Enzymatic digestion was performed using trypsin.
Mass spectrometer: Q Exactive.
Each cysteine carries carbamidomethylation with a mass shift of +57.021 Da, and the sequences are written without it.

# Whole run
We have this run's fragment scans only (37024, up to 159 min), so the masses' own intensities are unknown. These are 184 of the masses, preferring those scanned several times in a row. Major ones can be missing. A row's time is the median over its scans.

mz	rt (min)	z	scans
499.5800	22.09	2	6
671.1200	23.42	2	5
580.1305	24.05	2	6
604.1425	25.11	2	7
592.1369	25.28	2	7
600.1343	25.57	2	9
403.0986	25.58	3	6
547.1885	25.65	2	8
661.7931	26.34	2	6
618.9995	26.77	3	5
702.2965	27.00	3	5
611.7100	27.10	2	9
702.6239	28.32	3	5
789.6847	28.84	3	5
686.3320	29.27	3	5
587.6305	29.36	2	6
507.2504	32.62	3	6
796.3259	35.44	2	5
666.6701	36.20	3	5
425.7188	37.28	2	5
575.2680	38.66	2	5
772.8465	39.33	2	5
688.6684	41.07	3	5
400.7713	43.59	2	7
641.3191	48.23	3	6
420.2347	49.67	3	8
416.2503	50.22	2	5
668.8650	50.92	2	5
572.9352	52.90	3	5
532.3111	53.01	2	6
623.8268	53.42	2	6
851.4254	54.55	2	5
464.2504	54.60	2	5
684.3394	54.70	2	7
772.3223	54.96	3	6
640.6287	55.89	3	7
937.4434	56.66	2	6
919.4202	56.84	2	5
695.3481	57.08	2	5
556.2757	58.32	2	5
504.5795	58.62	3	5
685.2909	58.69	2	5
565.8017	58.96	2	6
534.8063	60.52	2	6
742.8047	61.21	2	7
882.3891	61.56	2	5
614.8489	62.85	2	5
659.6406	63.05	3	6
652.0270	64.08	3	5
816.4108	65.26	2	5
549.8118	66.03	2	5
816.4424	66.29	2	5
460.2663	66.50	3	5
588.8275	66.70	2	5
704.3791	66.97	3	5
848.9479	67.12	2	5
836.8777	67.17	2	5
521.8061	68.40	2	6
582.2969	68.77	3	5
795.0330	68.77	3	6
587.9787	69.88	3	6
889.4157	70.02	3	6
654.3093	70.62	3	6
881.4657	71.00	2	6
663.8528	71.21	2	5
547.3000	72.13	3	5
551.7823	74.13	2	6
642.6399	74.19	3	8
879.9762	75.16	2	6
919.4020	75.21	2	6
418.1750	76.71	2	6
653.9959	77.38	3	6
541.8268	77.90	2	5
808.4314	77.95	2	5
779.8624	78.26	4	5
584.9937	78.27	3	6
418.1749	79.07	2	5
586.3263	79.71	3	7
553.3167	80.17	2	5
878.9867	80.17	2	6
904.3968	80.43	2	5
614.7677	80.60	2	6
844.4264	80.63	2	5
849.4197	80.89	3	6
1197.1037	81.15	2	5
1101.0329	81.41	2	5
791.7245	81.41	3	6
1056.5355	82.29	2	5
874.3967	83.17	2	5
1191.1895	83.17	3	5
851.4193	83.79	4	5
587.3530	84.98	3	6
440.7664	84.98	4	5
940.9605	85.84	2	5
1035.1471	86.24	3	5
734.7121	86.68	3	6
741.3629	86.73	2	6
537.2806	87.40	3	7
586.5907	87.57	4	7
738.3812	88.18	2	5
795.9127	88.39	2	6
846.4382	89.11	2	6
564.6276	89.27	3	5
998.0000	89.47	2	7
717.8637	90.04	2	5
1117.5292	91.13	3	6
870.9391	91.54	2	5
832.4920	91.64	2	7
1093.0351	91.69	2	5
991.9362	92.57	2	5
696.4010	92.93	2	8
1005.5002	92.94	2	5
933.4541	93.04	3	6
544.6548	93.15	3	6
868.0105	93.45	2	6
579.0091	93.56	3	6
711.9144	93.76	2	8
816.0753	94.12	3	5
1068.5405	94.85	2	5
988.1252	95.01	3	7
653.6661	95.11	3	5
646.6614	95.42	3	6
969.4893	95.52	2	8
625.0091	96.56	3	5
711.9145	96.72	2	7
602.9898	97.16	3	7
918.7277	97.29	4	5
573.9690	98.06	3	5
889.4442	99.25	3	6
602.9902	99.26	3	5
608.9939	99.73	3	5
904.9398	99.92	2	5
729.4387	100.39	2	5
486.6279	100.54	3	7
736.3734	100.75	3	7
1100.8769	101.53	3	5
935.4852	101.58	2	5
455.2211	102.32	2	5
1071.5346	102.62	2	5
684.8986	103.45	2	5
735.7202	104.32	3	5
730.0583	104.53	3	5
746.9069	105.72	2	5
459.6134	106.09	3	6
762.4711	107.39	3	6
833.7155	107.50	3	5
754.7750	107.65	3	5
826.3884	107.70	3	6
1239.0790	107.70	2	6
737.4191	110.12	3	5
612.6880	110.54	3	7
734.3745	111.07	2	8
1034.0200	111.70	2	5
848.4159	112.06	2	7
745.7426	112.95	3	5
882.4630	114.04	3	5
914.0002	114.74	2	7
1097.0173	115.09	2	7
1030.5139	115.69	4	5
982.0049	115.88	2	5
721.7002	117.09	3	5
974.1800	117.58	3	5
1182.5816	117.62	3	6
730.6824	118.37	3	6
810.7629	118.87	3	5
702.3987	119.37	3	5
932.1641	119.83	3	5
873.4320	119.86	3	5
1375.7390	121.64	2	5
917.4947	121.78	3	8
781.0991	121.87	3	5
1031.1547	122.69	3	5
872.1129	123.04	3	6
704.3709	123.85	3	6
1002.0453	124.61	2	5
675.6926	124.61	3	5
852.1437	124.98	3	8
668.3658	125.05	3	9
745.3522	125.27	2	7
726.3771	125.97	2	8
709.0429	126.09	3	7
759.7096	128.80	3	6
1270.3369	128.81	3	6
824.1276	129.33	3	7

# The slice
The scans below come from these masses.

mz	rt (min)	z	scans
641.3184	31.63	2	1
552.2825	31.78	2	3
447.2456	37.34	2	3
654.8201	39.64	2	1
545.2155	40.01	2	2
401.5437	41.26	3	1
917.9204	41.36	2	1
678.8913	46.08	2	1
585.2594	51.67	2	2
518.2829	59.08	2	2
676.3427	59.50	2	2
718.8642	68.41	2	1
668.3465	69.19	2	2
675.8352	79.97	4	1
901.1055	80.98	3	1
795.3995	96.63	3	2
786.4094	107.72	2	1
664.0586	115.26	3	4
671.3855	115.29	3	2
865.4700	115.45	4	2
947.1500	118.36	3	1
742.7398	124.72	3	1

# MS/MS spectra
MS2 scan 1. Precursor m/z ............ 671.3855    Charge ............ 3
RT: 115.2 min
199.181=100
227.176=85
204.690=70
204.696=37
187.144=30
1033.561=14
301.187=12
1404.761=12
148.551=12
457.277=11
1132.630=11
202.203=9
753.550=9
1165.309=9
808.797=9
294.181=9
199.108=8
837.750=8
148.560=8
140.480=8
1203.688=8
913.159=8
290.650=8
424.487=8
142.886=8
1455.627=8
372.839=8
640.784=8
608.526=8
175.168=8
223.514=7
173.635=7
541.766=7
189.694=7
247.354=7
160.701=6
Ranked matches: {"ILAPTLAEAVALLQEGVGPK with a sodium ion in place of a proton (+21.982 Da) (unlocalised)": "40%", "something unlisted": "60%"}
Peak identities:
199.181=100 a2
227.176=85 b2
204.690=70 n/a
204.696=37 n/a
187.144=30 n/a
1033.561=14 y10
301.187=12 y3
1404.761=12 n/a
148.551=12 n/a
457.277=11 y5
1132.630=11 y11
202.203=9 n/a
753.550=9 n/a
1165.309=9 n/a
808.797=9 n/a
294.181=9 n/a
199.108=8 internal PT
837.750=8 n/a
148.560=8 n/a
140.480=8 n/a
1203.688=8 y12
913.159=8 n/a
290.650=8 n/a
424.487=8 n/a
142.886=8 n/a
1455.627=8 n/a
372.839=8 n/a
640.784=8 n/a
608.526=8 n/a
175.168=8 n/a
223.514=7 n/a
173.635=7 n/a
541.766=7 n/a
189.694=7 n/a
247.354=7 n/a
160.701=6 n/a

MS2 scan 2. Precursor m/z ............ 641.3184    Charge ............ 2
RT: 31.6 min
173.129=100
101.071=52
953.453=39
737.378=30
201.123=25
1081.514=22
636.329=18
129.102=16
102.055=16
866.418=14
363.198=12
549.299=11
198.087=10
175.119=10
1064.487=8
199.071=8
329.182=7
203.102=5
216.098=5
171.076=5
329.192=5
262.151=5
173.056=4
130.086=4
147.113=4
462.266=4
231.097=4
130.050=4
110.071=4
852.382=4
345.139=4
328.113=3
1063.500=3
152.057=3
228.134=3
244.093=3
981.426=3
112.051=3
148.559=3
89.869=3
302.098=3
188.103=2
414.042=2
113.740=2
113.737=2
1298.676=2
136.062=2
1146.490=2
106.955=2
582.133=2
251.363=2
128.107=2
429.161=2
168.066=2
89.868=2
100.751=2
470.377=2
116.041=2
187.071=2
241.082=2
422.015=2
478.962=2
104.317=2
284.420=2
Ranked matches: {"TVQSETSSVTSR": "99%"}
Peak identities:
173.129=100 a2
101.071=52 imm(Q)
953.453=39 y9
737.378=30 y7
201.123=25 b2
1081.514=22 y10
636.329=18 y6
129.102=16 n/a
102.055=16 imm(E)
866.418=14 y8
363.198=12 y3
549.299=11 y5
198.087=10 internal QS-H2O
175.119=10 y1
1064.487=8 y10-NH3
199.071=8 n/a
329.182=7 b3
203.102=5 internal ET-CO
216.098=5 internal QS
171.076=5 n/a
329.192=5 n/a
262.151=5 y2
173.056=4 n/a
130.086=4 n/a
147.113=4 n/a
462.266=4 y4
231.097=4 internal ET
130.050=4 n/a
110.071=4 n/a
852.382=4 n/a
345.139=4 internal QSE
328.113=3 n/a
1063.500=3 y10-H2O
152.057=3 n/a
228.134=3 internal VQ
244.093=3 n/a
981.426=3 n/a
112.051=3 n/a
148.559=3 n/a
89.869=3 n/a
302.098=3 n/a
188.103=2 internal QS-CO
414.042=2 n/a
113.740=2 n/a
113.737=2 n/a
1298.676=2 n/a
136.062=2 n/a
1146.490=2 n/a
106.955=2 n/a
582.133=2 n/a
251.363=2 n/a
128.107=2 n/a
429.161=2 n/a
168.066=2 n/a
89.868=2 n/a
100.751=2 n/a
470.377=2 n/a
116.041=2 n/a
187.071=2 n/a
241.082=2 n/a
422.015=2 n/a
478.962=2 n/a
104.317=2 n/a
284.420=2 n/a

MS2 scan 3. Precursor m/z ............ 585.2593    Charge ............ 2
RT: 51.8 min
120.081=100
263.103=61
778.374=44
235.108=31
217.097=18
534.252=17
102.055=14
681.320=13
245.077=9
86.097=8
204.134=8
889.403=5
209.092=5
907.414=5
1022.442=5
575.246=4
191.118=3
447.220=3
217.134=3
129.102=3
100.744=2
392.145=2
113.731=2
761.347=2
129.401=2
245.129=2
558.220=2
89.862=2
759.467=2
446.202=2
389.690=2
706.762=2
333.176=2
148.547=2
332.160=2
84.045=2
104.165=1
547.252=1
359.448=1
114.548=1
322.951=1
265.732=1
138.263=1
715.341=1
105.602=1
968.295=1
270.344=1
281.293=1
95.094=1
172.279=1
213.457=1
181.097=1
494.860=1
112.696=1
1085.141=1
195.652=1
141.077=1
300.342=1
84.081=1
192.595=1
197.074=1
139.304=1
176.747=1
Ranked matches: {"FDEPFSNEGK": "99%"}
Peak identities:
120.081=100 imm(F)
263.103=61 b2
778.374=44 y7
235.108=31 a2
217.097=18 n/a
534.252=17 y5
102.055=14 imm(E)
681.320=13 y6
245.077=9 internal DE
86.097=8 n/a
204.134=8 y2
889.403=5 y8-H2O
209.092=5 n/a
907.414=5 y8
1022.442=5 y9
575.246=4 internal PFSNE
191.118=3 n/a
447.220=3 y4
217.134=3 internal PF-CO
129.102=3 y1-H2O
100.744=2 n/a
392.145=2 b3
113.731=2 n/a
761.347=2 y7-NH3
129.401=2 n/a
245.129=2 internal PF
558.220=2 n/a
89.862=2 n/a
759.467=2 n/a
446.202=2 internal PFSN
389.690=2 y7^2
706.762=2 n/a
333.176=2 y3
148.547=2 n/a
332.160=2 y6-H2O^2
84.045=2 imm(E-H2O)
104.165=1 n/a
547.252=1 n/a
359.448=1 n/a
114.548=1 n/a
322.951=1 n/a
265.732=1 n/a
138.263=1 n/a
715.341=1 n/a
105.602=1 n/a
968.295=1 n/a
270.344=1 n/a
281.293=1 n/a
95.094=1 n/a
172.279=1 n/a
213.457=1 n/a
181.097=1 n/a
494.860=1 n/a
112.696=1 n/a
1085.141=1 n/a
195.652=1 n/a
141.077=1 n/a
300.342=1 n/a
84.081=1 imm(K-NH3)
192.595=1 n/a
197.074=1 n/a
139.304=1 n/a
176.747=1 n/a

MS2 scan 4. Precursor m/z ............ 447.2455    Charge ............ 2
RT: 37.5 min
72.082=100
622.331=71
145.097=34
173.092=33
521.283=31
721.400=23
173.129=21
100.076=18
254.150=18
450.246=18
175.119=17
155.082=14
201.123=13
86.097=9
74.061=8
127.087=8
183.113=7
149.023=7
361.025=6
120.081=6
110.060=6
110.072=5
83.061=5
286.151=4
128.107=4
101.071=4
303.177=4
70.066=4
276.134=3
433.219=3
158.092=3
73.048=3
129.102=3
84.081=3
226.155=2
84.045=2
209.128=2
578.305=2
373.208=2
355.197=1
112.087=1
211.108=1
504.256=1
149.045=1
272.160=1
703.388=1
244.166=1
Ranked matches: {"ATVTAFQR": "99%"}
Peak identities:
72.082=100 imm(V)
622.331=71 y5
145.097=34 a2
173.092=33 b2
521.283=31 y4
721.400=23 y6
173.129=21 internal TV-CO
100.076=18 n/a
254.150=18 b3-H2O
450.246=18 y3
175.119=17 y1
155.082=14 b2-H2O
201.123=13 internal TV
86.097=9 n/a
74.061=8 imm(T)
127.087=8 n/a
183.113=7 internal TV-H2O
149.023=7 n/a
361.025=6 n/a
120.081=6 imm(F)
110.060=6 n/a
110.072=5 n/a
83.061=5 n/a
286.151=4 y2-NH3
128.107=4 n/a
101.071=4 imm(Q)
303.177=4 y2
70.066=4 n/a
276.134=3 internal FQ
433.219=3 y3-NH3
158.092=3 y1-NH3
73.048=3 n/a
129.102=3 n/a
84.081=3 n/a
226.155=2 n/a
84.045=2 imm(Q-NH3)
209.128=2 n/a
578.305=2 n/a
373.208=2 b4
355.197=1 b4-H2O
112.087=1 imm(R-NH3)
211.108=1 n/a
504.256=1 y4-NH3
149.045=1 n/a
272.160=1 b3
703.388=1 y6-H2O
244.166=1 a3

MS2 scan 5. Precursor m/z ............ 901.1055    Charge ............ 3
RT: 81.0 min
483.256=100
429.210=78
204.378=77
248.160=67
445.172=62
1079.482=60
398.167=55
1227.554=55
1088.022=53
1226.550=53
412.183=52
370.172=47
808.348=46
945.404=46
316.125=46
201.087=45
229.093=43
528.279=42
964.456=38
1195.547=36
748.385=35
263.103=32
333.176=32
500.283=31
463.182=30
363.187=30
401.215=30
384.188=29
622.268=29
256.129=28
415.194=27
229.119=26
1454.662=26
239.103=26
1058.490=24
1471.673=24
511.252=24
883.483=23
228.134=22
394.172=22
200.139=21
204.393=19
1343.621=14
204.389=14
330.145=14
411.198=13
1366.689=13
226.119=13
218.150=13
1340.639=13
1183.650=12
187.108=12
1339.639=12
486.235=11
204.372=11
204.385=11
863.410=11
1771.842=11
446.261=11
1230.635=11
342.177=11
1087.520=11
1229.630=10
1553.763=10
Ranked matches: {"VSGGNLPGTFTTVQFHLHWGSDN[Deamidated]TK": "90%"}
Peak identities:
483.256=100 n/a
429.210=78 n/a
204.378=77 n/a
248.160=67 y2
445.172=62 n/a
1079.482=60 n/a
398.167=55 b5-NH3
1227.554=55 n/a
1088.022=53 n/a
1226.550=53 n/a
412.183=52 n/a
370.172=47 n/a
808.348=46 y7
945.404=46 y8
316.125=46 internal SGGN
201.087=45 n/a
229.093=43 internal GGN
528.279=42 b6
964.456=38 n/a
1195.547=36 y10
748.385=35 n/a
263.103=32 n/a
333.176=32 n/a
500.283=31 a6
463.182=30 n/a
363.187=30 y3
401.215=30 n/a
384.188=29 n/a
622.268=29 y6
256.129=28 internal PGT
415.194=27 b5
229.119=26 n/a
1454.662=26 n/a
239.103=26 n/a
1058.490=24 y9
1471.673=24 n/a
511.252=24 b6-NH3
883.483=23 n/a
228.134=22 n/a
394.172=22 n/a
200.139=21 n/a
204.393=19 n/a
1343.621=14 n/a
204.389=14 n/a
330.145=14 n/a
411.198=13 n/a
1366.689=13 n/a
226.119=13 b3-H2O
218.150=13 n/a
1340.639=13 n/a
1183.650=12 n/a
187.108=12 b2
1339.639=12 n/a
486.235=11 n/a
204.372=11 n/a
204.385=11 n/a
863.410=11 n/a
1771.842=11 y15
446.261=11 n/a
1230.635=11 n/a
342.177=11 internal GGNL
1087.520=11 y19^2
1229.630=10 n/a
1553.763=10 n/a

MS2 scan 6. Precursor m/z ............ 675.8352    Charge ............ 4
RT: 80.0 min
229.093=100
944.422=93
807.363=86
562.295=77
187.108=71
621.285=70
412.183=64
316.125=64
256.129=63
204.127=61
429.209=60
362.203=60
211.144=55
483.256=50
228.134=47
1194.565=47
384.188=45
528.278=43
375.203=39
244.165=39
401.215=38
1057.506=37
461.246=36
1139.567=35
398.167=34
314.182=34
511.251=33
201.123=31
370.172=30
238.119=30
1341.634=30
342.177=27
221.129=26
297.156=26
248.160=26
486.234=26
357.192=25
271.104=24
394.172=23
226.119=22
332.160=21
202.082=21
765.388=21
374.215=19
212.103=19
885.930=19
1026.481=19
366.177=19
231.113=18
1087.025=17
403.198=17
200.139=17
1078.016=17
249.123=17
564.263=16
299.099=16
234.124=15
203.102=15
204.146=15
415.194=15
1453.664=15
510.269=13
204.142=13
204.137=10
Relative to scan 5, this peptide measures about 0.98 Da lighter. The peaks in common include scan 5's b2, b5, b6 and y2. Moved by the same mass: that scan's y3 to 362.203, y6 to 621.285, y7 to 807.363, y8 to 944.422, y9 to 1057.506.
Ranked matches: {"VSGGNLPGTFTTVQFHLHWGSDNTK": "99%"}
Peak identities:
229.093=100 internal GGN
944.422=93 y8
807.363=86 y7
562.295=77 n/a
187.108=71 b2
621.285=70 y6
412.183=64 n/a
316.125=64 internal SGGN
256.129=63 internal PGT
204.127=61 n/a
429.209=60 n/a
362.203=60 y3
211.144=55 n/a
483.256=50 n/a
228.134=47 n/a
1194.565=47 y10
384.188=45 n/a
528.278=43 b6
375.203=39 internal VQF
244.165=39 n/a
401.215=38 n/a
1057.506=37 y9
461.246=36 n/a
1139.567=35 n/a
398.167=34 b5-NH3
314.182=34 n/a
511.251=33 b6-NH3
201.123=31 n/a
370.172=30 n/a
238.119=30 internal PGT-H2O
1341.634=30 y11
342.177=27 internal GGNL
221.129=26 n/a
297.156=26 n/a
248.160=26 y2
486.234=26 n/a
357.192=25 n/a
271.104=24 n/a
394.172=23 n/a
226.119=22 b3-H2O
332.160=21 n/a
202.082=21 internal SGG
765.388=21 b9-H2O
374.215=19 n/a
212.103=19 n/a
885.930=19 y15^2
1026.481=19 n/a
366.177=19 n/a
231.113=18 n/a
1087.025=17 y19^2
403.198=17 internal PGTF
200.139=17 n/a
1078.016=17 y19-H2O^2
249.123=17 n/a
564.263=16 y5
299.099=16 n/a
234.124=15 n/a
203.102=15 n/a
204.146=15 n/a
415.194=15 b5
1453.664=15 n/a
510.269=13 b6-H2O
204.142=13 n/a
204.137=10 n/a

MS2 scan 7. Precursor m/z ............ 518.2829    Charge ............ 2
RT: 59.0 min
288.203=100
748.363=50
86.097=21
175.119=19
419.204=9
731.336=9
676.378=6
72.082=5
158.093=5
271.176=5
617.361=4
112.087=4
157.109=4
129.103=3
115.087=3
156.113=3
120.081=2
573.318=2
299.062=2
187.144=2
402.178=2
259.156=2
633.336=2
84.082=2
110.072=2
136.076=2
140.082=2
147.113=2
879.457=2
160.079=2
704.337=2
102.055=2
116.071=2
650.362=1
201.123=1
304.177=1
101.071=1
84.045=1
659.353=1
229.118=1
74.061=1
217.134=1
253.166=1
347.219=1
Ranked matches: {"RFDLTDIR": "99%"}
Peak identities:
288.203=100 y2
748.363=50 b6
86.097=21 imm(L/I)
175.119=19 y1
419.204=9 b3
731.336=9 b6-NH3
676.378=6 n/a
72.082=5 n/a
158.093=5 y1-NH3
271.176=5 y2-NH3
617.361=4 y5
112.087=4 imm(R-NH3)
157.109=4 y1-H2O
129.103=3 n/a
115.087=3 n/a
156.113=3 n/a
120.081=2 imm(F)
573.318=2 n/a
299.062=2 n/a
187.144=2 n/a
402.178=2 b3-NH3
259.156=2 n/a
633.336=2 b5
84.082=2 n/a
110.072=2 n/a
136.076=2 n/a
140.082=2 n/a
147.113=2 n/a
879.457=2 y7
160.079=2 n/a
704.337=2 n/a
102.055=2 n/a
116.071=2 n/a
650.362=1 n/a
201.123=1 internal DL-CO
304.177=1 b2
101.071=1 n/a
84.045=1 n/a
659.353=1 n/a
229.118=1 internal DL
74.061=1 imm(T)
217.134=1 n/a
253.166=1 n/a
347.219=1 n/a

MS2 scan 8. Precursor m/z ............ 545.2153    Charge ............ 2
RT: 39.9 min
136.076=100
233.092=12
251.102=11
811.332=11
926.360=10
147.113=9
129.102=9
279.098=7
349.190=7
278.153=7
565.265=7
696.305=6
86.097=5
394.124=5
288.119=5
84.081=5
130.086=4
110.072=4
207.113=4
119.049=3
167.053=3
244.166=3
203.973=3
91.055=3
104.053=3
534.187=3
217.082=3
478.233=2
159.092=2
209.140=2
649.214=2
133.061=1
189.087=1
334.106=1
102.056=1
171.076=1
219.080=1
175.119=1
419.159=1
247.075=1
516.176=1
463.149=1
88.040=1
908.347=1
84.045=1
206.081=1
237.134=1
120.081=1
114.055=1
Ranked matches: {"YDDMSEAMK": "99%"}
Peak identities:
136.076=100 imm(Y)
233.092=12 n/a
251.102=11 a2
811.332=11 y7
926.360=10 y8
147.113=9 y1
129.102=9 y1-H2O
279.098=7 b2
349.190=7 y3
278.153=7 y2
565.265=7 y5
696.305=6 y6
86.097=5 n/a
394.124=5 b3
288.119=5 internal SEA
84.081=5 imm(K-NH3)
130.086=4 y1-NH3
110.072=4 n/a
207.113=4 n/a
119.049=3 n/a
167.053=3 n/a
244.166=3 n/a
203.973=3 n/a
91.055=3 n/a
104.053=3 imm(M)
534.187=3 n/a
217.082=3 internal SE
478.233=2 y4
159.092=2 n/a
209.140=2 n/a
649.214=2 n/a
133.061=1 n/a
189.087=1 internal SE-CO
334.106=1 internal DMS
102.056=1 imm(E)
171.076=1 n/a
219.080=1 internal MS
175.119=1 n/a
419.159=1 internal MSEA
247.075=1 internal DM
516.176=1 n/a
463.149=1 internal DMSE
88.040=1 imm(D)
908.347=1 y8-H2O
84.045=1 imm(E-H2O)
206.081=1 n/a
237.134=1 n/a
120.081=1 n/a
114.055=1 n/a

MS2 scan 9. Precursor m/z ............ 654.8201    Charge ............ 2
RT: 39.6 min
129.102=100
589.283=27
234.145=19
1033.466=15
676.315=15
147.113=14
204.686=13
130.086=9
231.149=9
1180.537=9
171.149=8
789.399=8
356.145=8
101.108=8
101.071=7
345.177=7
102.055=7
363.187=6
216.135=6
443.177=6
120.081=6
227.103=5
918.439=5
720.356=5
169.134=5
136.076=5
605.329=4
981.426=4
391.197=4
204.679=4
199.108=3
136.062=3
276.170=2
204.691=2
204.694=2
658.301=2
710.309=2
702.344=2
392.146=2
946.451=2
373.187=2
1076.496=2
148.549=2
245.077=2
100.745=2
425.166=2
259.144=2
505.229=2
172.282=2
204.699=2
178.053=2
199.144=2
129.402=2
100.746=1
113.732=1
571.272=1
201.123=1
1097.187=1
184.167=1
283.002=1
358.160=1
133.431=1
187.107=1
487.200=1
Ranked matches: {"KFDELSPEESK": "99%"}
Peak identities:
129.102=100 y1-H2O
589.283=27 y5
234.145=19 y2
1033.466=15 y9
676.315=15 y6
147.113=14 y1
204.686=13 n/a
130.086=9 y1-NH3
231.149=9 n/a
1180.537=9 y10
171.149=8 n/a
789.399=8 y7
356.145=8 internal PEE
101.108=8 a1
101.071=7 n/a
345.177=7 y3-H2O
102.055=7 imm(E)
363.187=6 y3
216.135=6 y2-H2O
443.177=6 internal SPEE
120.081=6 imm(F)
227.103=5 internal PE
918.439=5 y8
720.356=5 b6
169.134=5 n/a
136.076=5 n/a
605.329=4 n/a
981.426=4 n/a
391.197=4 b3
204.679=4 n/a
199.108=3 internal PE-CO
136.062=3 n/a
276.170=2 b2
204.691=2 n/a
204.694=2 n/a
658.301=2 y6-H2O
710.309=2 n/a
702.344=2 b6-H2O
392.146=2 internal FDE
946.451=2 b8
373.187=2 b3-H2O
1076.496=2 n/a
148.549=2 n/a
245.077=2 internal DE
100.745=2 n/a
425.166=2 n/a
259.144=2 b2-NH3
505.229=2 internal FDEL
172.282=2 n/a
204.699=2 n/a
178.053=2 n/a
199.144=2 n/a
129.402=2 n/a
100.746=1 n/a
113.732=1 n/a
571.272=1 y5-H2O
201.123=1 internal LS
1097.187=1 n/a
184.167=1 n/a
283.002=1 n/a
358.160=1 internal DEL
133.431=1 n/a
187.107=1 n/a
487.200=1 n/a

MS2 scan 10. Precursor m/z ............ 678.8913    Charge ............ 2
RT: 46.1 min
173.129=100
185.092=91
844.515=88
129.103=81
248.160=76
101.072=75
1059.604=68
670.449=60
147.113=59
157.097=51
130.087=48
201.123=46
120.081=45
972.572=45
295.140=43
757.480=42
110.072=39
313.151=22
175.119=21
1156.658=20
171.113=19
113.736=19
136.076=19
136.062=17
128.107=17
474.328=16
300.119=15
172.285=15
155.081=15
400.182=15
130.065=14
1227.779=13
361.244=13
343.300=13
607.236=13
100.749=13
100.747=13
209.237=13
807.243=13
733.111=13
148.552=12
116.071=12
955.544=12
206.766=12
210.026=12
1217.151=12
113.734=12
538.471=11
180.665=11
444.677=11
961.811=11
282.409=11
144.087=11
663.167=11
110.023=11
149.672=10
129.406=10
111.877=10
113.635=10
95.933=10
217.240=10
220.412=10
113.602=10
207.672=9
Ranked matches: {"VTPSQSSPVIITK": "99%"}
Peak identities:
173.129=100 a2
185.092=91 internal PS
844.515=88 y8
129.103=81 y1-H2O
248.160=76 y2
101.072=75 imm(Q)
1059.604=68 y10
670.449=60 y6
147.113=59 y1
157.097=51 internal PS-CO
130.087=48 y1-NH3
201.123=46 b2
120.081=45 n/a
972.572=45 y9
295.140=43 internal PSQ-H2O
757.480=42 y7
110.072=39 n/a
313.151=22 internal PSQ
175.119=21 n/a
1156.658=20 y11
171.113=19 n/a
113.736=19 n/a
136.076=19 n/a
136.062=17 n/a
128.107=17 n/a
474.328=16 y4
300.119=15 n/a
172.285=15 n/a
155.081=15 n/a
400.182=15 internal PSQS
130.065=14 n/a
1227.779=13 n/a
361.244=13 y3
343.300=13 n/a
607.236=13 n/a
100.749=13 n/a
100.747=13 n/a
209.237=13 n/a
807.243=13 n/a
733.111=13 n/a
148.552=12 n/a
116.071=12 n/a
955.544=12 y9-NH3
206.766=12 n/a
210.026=12 n/a
1217.151=12 n/a
113.734=12 n/a
538.471=11 n/a
180.665=11 n/a
444.677=11 n/a
961.811=11 n/a
282.409=11 n/a
144.087=11 n/a
663.167=11 n/a
110.023=11 n/a
149.672=10 n/a
129.406=10 n/a
111.877=10 n/a
113.635=10 n/a
95.933=10 n/a
217.240=10 n/a
220.412=10 n/a
113.602=10 n/a
207.672=9 n/a

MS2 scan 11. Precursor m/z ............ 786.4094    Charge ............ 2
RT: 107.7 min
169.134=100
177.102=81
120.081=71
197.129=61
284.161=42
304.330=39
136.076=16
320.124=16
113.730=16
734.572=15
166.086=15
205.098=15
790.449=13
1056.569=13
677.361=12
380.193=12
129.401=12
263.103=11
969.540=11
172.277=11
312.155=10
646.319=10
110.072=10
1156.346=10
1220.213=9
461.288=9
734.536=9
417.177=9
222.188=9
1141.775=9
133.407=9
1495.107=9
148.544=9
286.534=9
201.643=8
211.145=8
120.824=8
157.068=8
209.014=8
Ranked matches: {"GFDPVSPLLHELTF": "95%"}
Peak identities:
169.134=100 n/a
177.102=81 a2
120.081=71 imm(F)
197.129=61 n/a
284.161=42 internal PVS
304.330=39 n/a
136.076=16 n/a
320.124=16 b3
113.730=16 n/a
734.572=15 n/a
166.086=15 y1
205.098=15 b2
790.449=13 n/a
1056.569=13 y9
677.361=12 n/a
380.193=12 internal LHE
129.401=12 n/a
263.103=11 n/a
969.540=11 y8
172.277=11 n/a
312.155=10 internal DPV
646.319=10 y5
110.072=10 imm(H)
1156.346=10 n/a
1220.213=9 n/a
461.288=9 internal PLLH
734.536=9 n/a
417.177=9 b4
222.188=9 n/a
1141.775=9 n/a
133.407=9 n/a
1495.107=9 n/a
148.544=9 n/a
286.534=9 n/a
201.643=8 n/a
211.145=8 n/a
120.824=8 n/a
157.068=8 n/a
209.014=8 n/a

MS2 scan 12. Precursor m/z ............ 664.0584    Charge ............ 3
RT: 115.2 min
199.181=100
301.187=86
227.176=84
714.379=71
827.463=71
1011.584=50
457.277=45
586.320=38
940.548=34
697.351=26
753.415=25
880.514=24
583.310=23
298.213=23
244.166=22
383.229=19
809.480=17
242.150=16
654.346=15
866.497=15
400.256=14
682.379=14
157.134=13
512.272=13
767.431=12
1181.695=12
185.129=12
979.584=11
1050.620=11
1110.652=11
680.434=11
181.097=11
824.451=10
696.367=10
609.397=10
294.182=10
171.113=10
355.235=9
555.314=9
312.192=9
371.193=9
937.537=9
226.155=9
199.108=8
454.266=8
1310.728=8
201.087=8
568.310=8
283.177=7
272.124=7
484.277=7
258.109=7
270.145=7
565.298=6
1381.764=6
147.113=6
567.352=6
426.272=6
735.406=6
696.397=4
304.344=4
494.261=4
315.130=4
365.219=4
Ranked matches: {"ILAPTLAEAVALLQEGVGPK": "99%"}
Peak identities:
199.181=100 a2
301.187=86 y3
227.176=84 b2
714.379=71 y7
827.463=71 y8
1011.584=50 y10
457.277=45 y5
586.320=38 y6
940.548=34 y9
697.351=26 y7-NH3
753.415=25 n/a
880.514=24 b9
583.310=23 internal PTLAEA
298.213=23 b3
244.166=22 y2
383.229=19 y4-NH3
809.480=17 b8
242.150=16 internal LQ
654.346=15 n/a
866.497=15 n/a
400.256=14 y4
682.379=14 y14-H2O^2
157.134=13 internal LA-CO
512.272=13 internal PTLAE
767.431=12 n/a
1181.695=12 y12
185.129=12 internal LA
979.584=11 b10
1050.620=11 b11
1110.652=11 y11
680.434=11 b7
181.097=11 internal PT-H2O
824.451=10 n/a
696.367=10 y7-H2O
609.397=10 b6
294.182=10 internal PTL-H2O
171.113=10 internal AV
355.235=9 internal LLQ
555.314=9 n/a
312.192=9 internal PTL
371.193=9 internal LQE
937.537=9 n/a
226.155=9 y2-H2O
199.108=8 internal PT
454.266=8 n/a
1310.728=8 y13
201.087=8 internal AE
568.310=8 y6-H2O
283.177=7 y3-H2O
272.124=7 internal AEA
484.277=7 internal LLQE
258.109=7 internal QE
270.145=7 internal APT
565.298=6 n/a
1381.764=6 y14
147.113=6 y1
567.352=6 n/a
426.272=6 internal ALLQ
735.406=6 n/a
696.397=4 n/a
304.344=4 n/a
494.261=4 n/a
315.130=4 internal QEG
365.219=4 n/a

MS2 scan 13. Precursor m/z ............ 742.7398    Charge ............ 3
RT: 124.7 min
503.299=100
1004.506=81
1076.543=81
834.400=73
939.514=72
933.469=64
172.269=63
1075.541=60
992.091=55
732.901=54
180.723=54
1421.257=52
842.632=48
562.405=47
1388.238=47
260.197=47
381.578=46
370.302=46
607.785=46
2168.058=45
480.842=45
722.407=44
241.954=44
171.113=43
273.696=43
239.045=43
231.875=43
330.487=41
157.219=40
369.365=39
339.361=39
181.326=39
Ranked matches: {"PITDLTVAQVLAAVESDGWLK": "90%"}
Peak identities:
503.299=100 y4
1004.506=81 y9
1076.543=81 n/a
834.400=73 y7
939.514=72 b9
933.469=64 y8
172.269=63 n/a
1075.541=60 y10
992.091=55 n/a
732.901=54 n/a
180.723=54 n/a
1421.257=52 n/a
842.632=48 n/a
562.405=47 n/a
1388.238=47 n/a
260.197=47 y2
381.578=46 n/a
370.302=46 n/a
607.785=46 n/a
2168.058=45 n/a
480.842=45 n/a
722.407=44 b7-H2O
241.954=44 n/a
171.113=43 n/a
273.696=43 n/a
239.045=43 n/a
231.875=43 n/a
330.487=41 n/a
157.219=40 n/a
369.365=39 n/a
339.361=39 n/a
181.326=39 n/a

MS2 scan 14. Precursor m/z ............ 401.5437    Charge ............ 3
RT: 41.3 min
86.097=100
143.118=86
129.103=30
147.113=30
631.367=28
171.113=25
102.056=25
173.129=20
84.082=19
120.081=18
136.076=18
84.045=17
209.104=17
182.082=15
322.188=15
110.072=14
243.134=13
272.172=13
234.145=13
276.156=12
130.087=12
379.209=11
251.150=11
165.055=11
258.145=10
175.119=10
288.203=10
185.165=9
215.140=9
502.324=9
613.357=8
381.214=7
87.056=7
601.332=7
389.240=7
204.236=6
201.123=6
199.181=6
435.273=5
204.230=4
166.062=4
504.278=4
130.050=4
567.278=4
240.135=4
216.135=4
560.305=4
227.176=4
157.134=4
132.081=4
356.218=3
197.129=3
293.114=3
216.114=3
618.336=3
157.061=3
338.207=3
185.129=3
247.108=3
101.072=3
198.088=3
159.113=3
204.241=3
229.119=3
Ranked matches: {"AHILNSGEFSK": "99%"}
Peak identities:
86.097=100 imm(L/I)
143.118=86 n/a
129.103=30 y1-H2O
147.113=30 y1
631.367=28 n/a
171.113=25 n/a
102.056=25 imm(E)
173.129=20 n/a
84.082=19 imm(K-NH3)
120.081=18 imm(F)
136.076=18 n/a
84.045=17 imm(E-H2O)
209.104=17 b2
182.082=15 n/a
322.188=15 b3
110.072=14 imm(H)
243.134=13 n/a
272.172=13 n/a
234.145=13 y2
276.156=12 n/a
130.087=12 y1-NH3
379.209=11 n/a
251.150=11 n/a
165.055=11 n/a
258.145=10 n/a
175.119=10 n/a
288.203=10 n/a
185.165=9 n/a
215.140=9 n/a
502.324=9 n/a
613.357=8 n/a
381.214=7 y3
87.056=7 imm(N)
601.332=7 n/a
389.240=7 n/a
204.236=6 n/a
201.123=6 n/a
199.181=6 n/a
435.273=5 b4
204.230=4 n/a
166.062=4 n/a
504.278=4 n/a
130.050=4 n/a
567.278=4 y5
240.135=4 n/a
216.135=4 y2-H2O
560.305=4 n/a
227.176=4 n/a
157.134=4 n/a
132.081=4 n/a
356.218=3 n/a
197.129=3 n/a
293.114=3 n/a
216.114=3 n/a
618.336=3 b6-H2O
157.061=3 n/a
338.207=3 n/a
185.129=3 n/a
247.108=3 n/a
101.072=3 n/a
198.088=3 n/a
159.113=3 n/a
204.241=3 n/a
229.119=3 n/a

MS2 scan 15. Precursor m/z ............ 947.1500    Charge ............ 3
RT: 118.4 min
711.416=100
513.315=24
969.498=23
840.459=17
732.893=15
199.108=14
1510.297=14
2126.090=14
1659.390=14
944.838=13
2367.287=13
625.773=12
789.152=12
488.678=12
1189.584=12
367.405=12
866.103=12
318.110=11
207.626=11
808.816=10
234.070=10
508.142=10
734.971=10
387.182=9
Ranked matches: {"ESPLPTEILDIVDN[Deamidated]LGYEEPTPIQR": "40%", "ESPLPTEILDIVDNLGYEEPTPIQR with an M+1 precursor": "20%", "something unlisted": "40%"}
Peak identities, taking the likeliest candidate:
711.416=100 y6
513.315=24 y4
969.498=23 y8
840.459=17 y7
732.893=15 n/a
199.108=14 internal PT
1510.297=14 n/a
2126.090=14 n/a
1659.390=14 n/a
944.838=13 n/a
2367.287=13 n/a
625.773=12 n/a
789.152=12 n/a
488.678=12 n/a
1189.584=12 y10
367.405=12 n/a
866.103=12 n/a
318.110=11 n/a
207.626=11 n/a
808.816=10 n/a
234.070=10 n/a
508.142=10 n/a
734.971=10 n/a
387.182=9 n/a

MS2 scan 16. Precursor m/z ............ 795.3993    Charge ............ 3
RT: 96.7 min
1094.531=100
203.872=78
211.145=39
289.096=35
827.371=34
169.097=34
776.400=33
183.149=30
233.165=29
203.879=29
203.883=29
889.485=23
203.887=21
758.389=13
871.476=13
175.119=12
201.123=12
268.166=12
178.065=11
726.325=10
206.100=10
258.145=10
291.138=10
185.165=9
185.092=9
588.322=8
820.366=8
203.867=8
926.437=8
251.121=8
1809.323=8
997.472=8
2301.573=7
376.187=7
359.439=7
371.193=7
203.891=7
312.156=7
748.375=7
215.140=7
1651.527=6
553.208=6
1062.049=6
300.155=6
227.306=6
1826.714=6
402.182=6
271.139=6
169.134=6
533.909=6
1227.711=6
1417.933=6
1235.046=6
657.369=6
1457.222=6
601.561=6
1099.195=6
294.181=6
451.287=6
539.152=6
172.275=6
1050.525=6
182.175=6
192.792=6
Ranked matches: unidentified

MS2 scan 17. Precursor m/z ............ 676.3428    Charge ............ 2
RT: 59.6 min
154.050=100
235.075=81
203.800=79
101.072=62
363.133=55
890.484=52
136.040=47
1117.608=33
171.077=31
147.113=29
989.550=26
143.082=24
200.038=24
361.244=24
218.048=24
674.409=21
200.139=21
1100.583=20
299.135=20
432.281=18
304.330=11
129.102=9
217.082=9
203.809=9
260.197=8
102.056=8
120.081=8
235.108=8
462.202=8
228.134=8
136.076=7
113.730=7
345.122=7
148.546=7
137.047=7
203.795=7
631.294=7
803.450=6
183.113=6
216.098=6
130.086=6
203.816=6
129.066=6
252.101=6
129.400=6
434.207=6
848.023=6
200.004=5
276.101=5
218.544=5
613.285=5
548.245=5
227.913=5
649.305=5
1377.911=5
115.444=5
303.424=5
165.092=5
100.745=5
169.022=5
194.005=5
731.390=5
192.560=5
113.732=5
Ranked matches: {"SM[Oxidation]QVSELEATLK": "99%"}
Peak identities:
154.050=100 n/a
235.075=81 b2
203.800=79 n/a
101.072=62 imm(Q)
363.133=55 b3
890.484=52 y8
136.040=47 n/a
1117.608=33 y10
171.077=31 b2-CH4SO
147.113=29 y1
989.550=26 y9
143.082=24 n/a
200.038=24 n/a
361.244=24 y3
218.048=24 n/a
674.409=21 y6
200.139=21 n/a
1100.583=20 y10-NH3
299.135=20 b3-CH4SO
432.281=18 y4
304.330=11 n/a
129.102=9 y1-H2O
217.082=9 n/a
203.809=9 n/a
260.197=8 y2
102.056=8 imm(E)
120.081=8 n/a
235.108=8 n/a
462.202=8 b4
228.134=8 n/a
136.076=7 n/a
113.730=7 n/a
345.122=7 b3-H2O
148.546=7 n/a
137.047=7 n/a
203.795=7 n/a
631.294=7 n/a
803.450=6 y7
183.113=6 n/a
216.098=6 n/a
130.086=6 y1-NH3
203.816=6 n/a
129.066=6 n/a
252.101=6 n/a
129.400=6 n/a
434.207=6 a4
848.023=6 n/a
200.004=5 n/a
276.101=5 n/a
218.544=5 n/a
613.285=5 n/a
548.245=5 n/a
227.913=5 n/a
649.305=5 n/a
1377.911=5 n/a
115.444=5 n/a
303.424=5 n/a
165.092=5 n/a
100.745=5 n/a
169.022=5 n/a
194.005=5 n/a
731.390=5 n/a
192.560=5 n/a
113.732=5 n/a

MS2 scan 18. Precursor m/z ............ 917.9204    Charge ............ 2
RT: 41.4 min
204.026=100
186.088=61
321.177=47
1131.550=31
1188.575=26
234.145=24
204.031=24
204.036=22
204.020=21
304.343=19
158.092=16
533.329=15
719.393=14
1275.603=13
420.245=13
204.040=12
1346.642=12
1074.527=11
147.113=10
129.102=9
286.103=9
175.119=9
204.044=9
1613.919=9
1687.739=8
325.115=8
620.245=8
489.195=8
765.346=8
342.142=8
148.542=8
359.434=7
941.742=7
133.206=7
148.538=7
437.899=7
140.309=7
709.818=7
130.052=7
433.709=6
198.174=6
Ranked matches: {"NASSEASGGPEEGELVSSK": "99%"}
Peak identities:
204.026=100 n/a
186.088=61 b2
321.177=47 y3
1131.550=31 y11
1188.575=26 y12
234.145=24 y2
204.031=24 n/a
204.036=22 n/a
204.020=21 n/a
304.343=19 n/a
158.092=16 a2
533.329=15 y5
719.393=14 y7
1275.603=13 y13
420.245=13 y4
204.040=12 n/a
1346.642=12 y14
1074.527=11 y10
147.113=10 y1
129.102=9 y1-H2O
286.103=9 n/a
175.119=9 n/a
204.044=9 n/a
1613.919=9 n/a
1687.739=8 n/a
325.115=8 n/a
620.245=8 n/a
489.195=8 b5
765.346=8 n/a
342.142=8 b4-H2O
148.542=8 n/a
359.434=7 n/a
941.742=7 n/a
133.206=7 n/a
148.538=7 n/a
437.899=7 n/a
140.309=7 n/a
709.818=7 n/a
130.052=7 n/a
433.709=6 n/a
198.174=6 n/a

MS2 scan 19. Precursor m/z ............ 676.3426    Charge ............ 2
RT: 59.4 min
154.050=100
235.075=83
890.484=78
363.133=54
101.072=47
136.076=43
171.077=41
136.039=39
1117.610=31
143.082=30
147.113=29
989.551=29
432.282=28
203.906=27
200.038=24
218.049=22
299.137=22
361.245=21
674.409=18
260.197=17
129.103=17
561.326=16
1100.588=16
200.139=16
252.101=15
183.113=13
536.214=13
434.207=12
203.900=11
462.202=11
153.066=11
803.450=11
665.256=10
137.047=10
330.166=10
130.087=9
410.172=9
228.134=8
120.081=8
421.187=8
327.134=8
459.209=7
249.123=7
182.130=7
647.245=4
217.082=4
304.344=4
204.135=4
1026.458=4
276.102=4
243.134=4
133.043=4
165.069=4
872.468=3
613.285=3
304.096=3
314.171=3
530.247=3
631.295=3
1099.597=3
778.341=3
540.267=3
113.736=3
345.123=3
Same precursor as scan 17 and at about the same time. The peaks in common include that scan's y2, y3, y4, y6, y7, y8, y9 and y10.
Ranked matches: {"SM[Oxidation]QVSELEATLK": "99%"}
Peak identities:
154.050=100 n/a
235.075=83 b2
890.484=78 y8
363.133=54 b3
101.072=47 imm(Q)
136.076=43 n/a
171.077=41 b2-CH4SO
136.039=39 n/a
1117.610=31 y10
143.082=30 n/a
147.113=29 y1
989.551=29 y9
432.282=28 y4
203.906=27 n/a
200.038=24 n/a
218.049=22 n/a
299.137=22 b3-CH4SO
361.245=21 y3
674.409=18 y6
260.197=17 y2
129.103=17 y1-H2O
561.326=16 y5
1100.588=16 y10-NH3
200.139=16 internal QV-CO
252.101=15 n/a
183.113=13 n/a
536.214=13 n/a
434.207=12 a4
203.900=11 n/a
462.202=11 b4
153.066=11 n/a
803.450=11 y7
665.256=10 n/a
137.047=10 n/a
330.166=10 internal SEL
130.087=9 y1-NH3
410.172=9 n/a
228.134=8 internal QV
120.081=8 n/a
421.187=8 n/a
327.134=8 n/a
459.209=7 internal SELE
249.123=7 n/a
182.130=7 n/a
647.245=4 n/a
217.082=4 internal SE
304.344=4 n/a
204.135=4 n/a
1026.458=4 n/a
276.102=4 internal M[Oxidation]Q
243.134=4 internal EL
133.043=4 n/a
165.069=4 n/a
872.468=3 y8-H2O
613.285=3 n/a
304.096=3 n/a
314.171=3 internal LEA
530.247=3 n/a
631.295=3 n/a
1099.597=3 y10-H2O
778.341=3 n/a
540.267=3 n/a
113.736=3 n/a
345.123=3 b3-H2O

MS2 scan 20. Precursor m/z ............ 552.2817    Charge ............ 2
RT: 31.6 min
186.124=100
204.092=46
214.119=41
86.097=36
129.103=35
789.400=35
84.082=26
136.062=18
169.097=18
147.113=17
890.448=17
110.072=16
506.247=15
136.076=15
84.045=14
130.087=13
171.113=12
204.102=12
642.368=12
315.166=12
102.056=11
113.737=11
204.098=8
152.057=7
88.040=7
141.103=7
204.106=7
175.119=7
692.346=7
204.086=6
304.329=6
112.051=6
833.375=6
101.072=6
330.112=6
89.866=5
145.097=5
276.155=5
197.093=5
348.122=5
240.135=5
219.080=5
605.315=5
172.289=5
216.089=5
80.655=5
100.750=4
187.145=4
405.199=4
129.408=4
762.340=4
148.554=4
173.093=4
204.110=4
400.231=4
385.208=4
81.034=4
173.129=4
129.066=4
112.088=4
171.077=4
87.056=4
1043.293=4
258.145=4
Ranked matches: {"NVTPSVTEEK": "99%"}
Peak identities:
186.124=100 a2
204.092=46 n/a
214.119=41 b2
86.097=36 n/a
129.103=35 y1-H2O
789.400=35 y7
84.082=26 imm(K-NH3)
136.062=18 n/a
169.097=18 n/a
147.113=17 y1
890.448=17 y8
110.072=16 n/a
506.247=15 y4
136.076=15 n/a
84.045=14 imm(E-H2O)
130.087=13 y1-NH3
171.113=12 n/a
204.102=12 n/a
642.368=12 n/a
315.166=12 b3
102.056=11 imm(E)
113.737=11 n/a
204.098=8 n/a
152.057=7 n/a
88.040=7 n/a
141.103=7 n/a
204.106=7 n/a
175.119=7 n/a
692.346=7 y6
204.086=6 n/a
304.329=6 n/a
112.051=6 n/a
833.375=6 n/a
101.072=6 n/a
330.112=6 n/a
89.866=5 n/a
145.097=5 n/a
276.155=5 y2
197.093=5 b2-NH3
348.122=5 n/a
240.135=5 n/a
219.080=5 n/a
605.315=5 y5
172.289=5 n/a
216.089=5 n/a
80.655=5 n/a
100.750=4 n/a
187.145=4 n/a
405.199=4 y3
129.408=4 n/a
762.340=4 n/a
148.554=4 n/a
173.093=4 n/a
204.110=4 n/a
400.231=4 n/a
385.208=4 internal VTPS
81.034=4 n/a
173.129=4 n/a
129.066=4 n/a
112.088=4 n/a
171.077=4 n/a
87.056=4 a1
1043.293=4 n/a
258.145=4 y2-H2O

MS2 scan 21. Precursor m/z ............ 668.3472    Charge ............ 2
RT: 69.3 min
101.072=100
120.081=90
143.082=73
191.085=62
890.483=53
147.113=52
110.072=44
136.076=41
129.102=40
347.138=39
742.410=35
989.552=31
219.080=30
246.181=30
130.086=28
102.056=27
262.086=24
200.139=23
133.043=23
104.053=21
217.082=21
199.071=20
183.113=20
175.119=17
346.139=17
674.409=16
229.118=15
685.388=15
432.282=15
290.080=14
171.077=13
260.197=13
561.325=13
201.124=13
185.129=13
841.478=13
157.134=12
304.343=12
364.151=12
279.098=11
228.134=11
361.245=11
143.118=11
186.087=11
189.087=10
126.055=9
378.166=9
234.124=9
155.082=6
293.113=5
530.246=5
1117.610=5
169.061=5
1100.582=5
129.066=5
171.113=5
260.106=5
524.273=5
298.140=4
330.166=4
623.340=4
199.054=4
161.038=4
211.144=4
Compared with scan 19, this peptide measures about 15.99 Da lighter. Shared peaks include scan 19's y2, y3, y4, y5, y6, y8, y9 and y10. Shifted by that mass: scan 19's b2 to 219.080, b3 to 347.138.
Ranked matches: {"SMQVSELEATLK": "99%"}
Peak identities:
101.072=100 imm(Q)
120.081=90 n/a
143.082=73 n/a
191.085=62 a2
890.483=53 y8
147.113=52 y1
110.072=44 n/a
136.076=41 n/a
129.102=40 y1-H2O
347.138=39 b3
742.410=35 n/a
989.552=31 y9
219.080=30 b2
246.181=30 n/a
130.086=28 y1-NH3
102.056=27 imm(E)
262.086=24 n/a
200.139=23 n/a
133.043=23 n/a
104.053=21 imm(M)
217.082=21 n/a
199.071=20 n/a
183.113=20 n/a
175.119=17 n/a
346.139=17 n/a
674.409=16 y6
229.118=15 n/a
685.388=15 n/a
432.282=15 y4
290.080=14 n/a
171.077=13 n/a
260.197=13 y2
561.325=13 y5
201.124=13 n/a
185.129=13 n/a
841.478=13 n/a
157.134=12 n/a
304.343=12 n/a
364.151=12 n/a
279.098=11 n/a
228.134=11 n/a
361.245=11 y3
143.118=11 n/a
186.087=11 n/a
189.087=10 n/a
126.055=9 n/a
378.166=9 n/a
234.124=9 n/a
155.082=6 n/a
293.113=5 n/a
530.246=5 n/a
1117.610=5 y10
169.061=5 n/a
1100.582=5 y10-NH3
129.066=5 n/a
171.113=5 n/a
260.106=5 n/a
524.273=5 n/a
298.140=4 n/a
330.166=4 internal SEL
623.340=4 n/a
199.054=4 n/a
161.038=4 n/a
211.144=4 n/a

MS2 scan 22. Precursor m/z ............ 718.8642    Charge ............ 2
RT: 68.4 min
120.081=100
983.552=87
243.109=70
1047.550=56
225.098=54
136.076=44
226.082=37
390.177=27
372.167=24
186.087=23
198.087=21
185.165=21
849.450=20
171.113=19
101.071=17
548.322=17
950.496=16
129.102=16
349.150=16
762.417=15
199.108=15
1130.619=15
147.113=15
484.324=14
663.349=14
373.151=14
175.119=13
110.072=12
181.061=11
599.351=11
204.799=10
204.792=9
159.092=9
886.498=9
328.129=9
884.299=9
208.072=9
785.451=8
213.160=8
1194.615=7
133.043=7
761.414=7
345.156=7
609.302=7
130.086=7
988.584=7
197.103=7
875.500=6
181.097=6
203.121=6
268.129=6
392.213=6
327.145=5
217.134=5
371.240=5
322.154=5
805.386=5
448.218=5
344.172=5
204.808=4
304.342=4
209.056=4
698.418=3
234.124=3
Ranked matches: {"QNFPTSVDLIM[Oxidation]R": "99%"}
Peak identities:
120.081=100 imm(F)
983.552=87 y9-CH4SO
243.109=70 b2
1047.550=56 y9
225.098=54 b2-H2O
136.076=44 n/a
226.082=37 b2-NH3
390.177=27 b3
372.167=24 b3-H2O
186.087=23 n/a
198.087=21 n/a
185.165=21 n/a
849.450=20 y7
171.113=19 internal PT-CO
101.071=17 a1
548.322=17 y4
950.496=16 y8
129.102=16 n/a
349.150=16 n/a
762.417=15 y6
199.108=15 internal PT
1130.619=15 y10-CH4SO
147.113=15 n/a
484.324=14 y4-CH4SO
663.349=14 y5
373.151=14 b3-NH3
175.119=13 y1
110.072=12 n/a
181.061=11 n/a
599.351=11 y5-CH4SO
204.799=10 n/a
204.792=9 n/a
159.092=9 n/a
886.498=9 y8-CH4SO
328.129=9 n/a
884.299=9 n/a
208.072=9 n/a
785.451=8 y7-CH4SO
213.160=8 n/a
1194.615=7 y10
133.043=7 n/a
761.414=7 n/a
345.156=7 n/a
609.302=7 n/a
130.086=7 n/a
988.584=7 n/a
197.103=7 n/a
875.500=6 n/a
181.097=6 internal PT-H2O
203.121=6 n/a
268.129=6 n/a
392.213=6 n/a
327.145=5 n/a
217.134=5 n/a
371.240=5 y3-CH4SO
322.154=5 y2
805.386=5 n/a
448.218=5 n/a
344.172=5 n/a
204.808=4 n/a
304.342=4 n/a
209.056=4 n/a
698.418=3 y6-CH4SO
234.124=3 n/a

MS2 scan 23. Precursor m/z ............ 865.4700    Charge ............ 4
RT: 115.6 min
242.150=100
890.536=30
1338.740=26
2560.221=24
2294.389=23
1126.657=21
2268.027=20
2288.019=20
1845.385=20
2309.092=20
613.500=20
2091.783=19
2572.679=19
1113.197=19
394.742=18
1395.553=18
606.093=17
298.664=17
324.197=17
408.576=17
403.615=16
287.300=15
Ranked matches: {"AVAVCNQPQQLLQLFHGTLPDHVFQLLIEK with an M+2 precursor": "60%", "something unlisted": "40%"}
Peak identities:
242.150=100 b3
890.536=30 y7
1338.740=26 y11
2560.221=24 n/a
2294.389=23 n/a
1126.657=21 y9
2268.027=20 n/a
2288.019=20 n/a
1845.385=20 n/a
2309.092=20 n/a
613.500=20 n/a
2091.783=19 n/a
2572.679=19 n/a
1113.197=19 n/a
394.742=18 n/a
1395.553=18 n/a
606.093=17 n/a
298.664=17 n/a
324.197=17 n/a
408.576=17 n/a
403.615=16 n/a
287.300=15 n/a

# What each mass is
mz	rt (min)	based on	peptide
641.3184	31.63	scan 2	TVQSETSSVTSR
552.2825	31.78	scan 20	NVTPSVTEEK
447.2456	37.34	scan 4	ATVTAFQR
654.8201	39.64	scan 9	KFDELSPEESK
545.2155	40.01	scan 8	YDDMSEAMK
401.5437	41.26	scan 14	AHILNSGEFSK
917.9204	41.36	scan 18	NASSEASGGPEEGELVSSK
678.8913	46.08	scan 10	VTPSQSSPVIITK
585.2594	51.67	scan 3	FDEPFSNEGK
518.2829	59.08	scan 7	RFDLTDIR
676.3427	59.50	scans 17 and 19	SM[Oxidation]QVSELEATLK
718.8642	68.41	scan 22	QNFPTSVDLIM[Oxidation]R
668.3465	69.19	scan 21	SMQVSELEATLK
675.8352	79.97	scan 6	VSGGNLPGTFTTVQFHLHWGSDNTK
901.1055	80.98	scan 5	VSGGNLPGTFTTVQFHLHWGSDN[Deamidated]TK
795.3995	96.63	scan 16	unknown
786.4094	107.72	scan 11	GFDPVSPLLHELTF
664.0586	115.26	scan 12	ILAPTLAEAVALLQEGVGPK
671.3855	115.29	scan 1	ILAPTLAEAVALLQEGVGPK plus a sodium ion in place of a proton (+21.982 Da), site not determined (only a guess)
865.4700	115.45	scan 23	AVAVCNQPQQLLQLFHGTLPDHVFQLLIEK with an M+2 precursor (uncertain)
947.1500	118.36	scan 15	ESPLPTEILDIVDN[Deamidated]LGYEEPTPIQR (only a guess)
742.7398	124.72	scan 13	PITDLTVAQVLAAVESDGWLK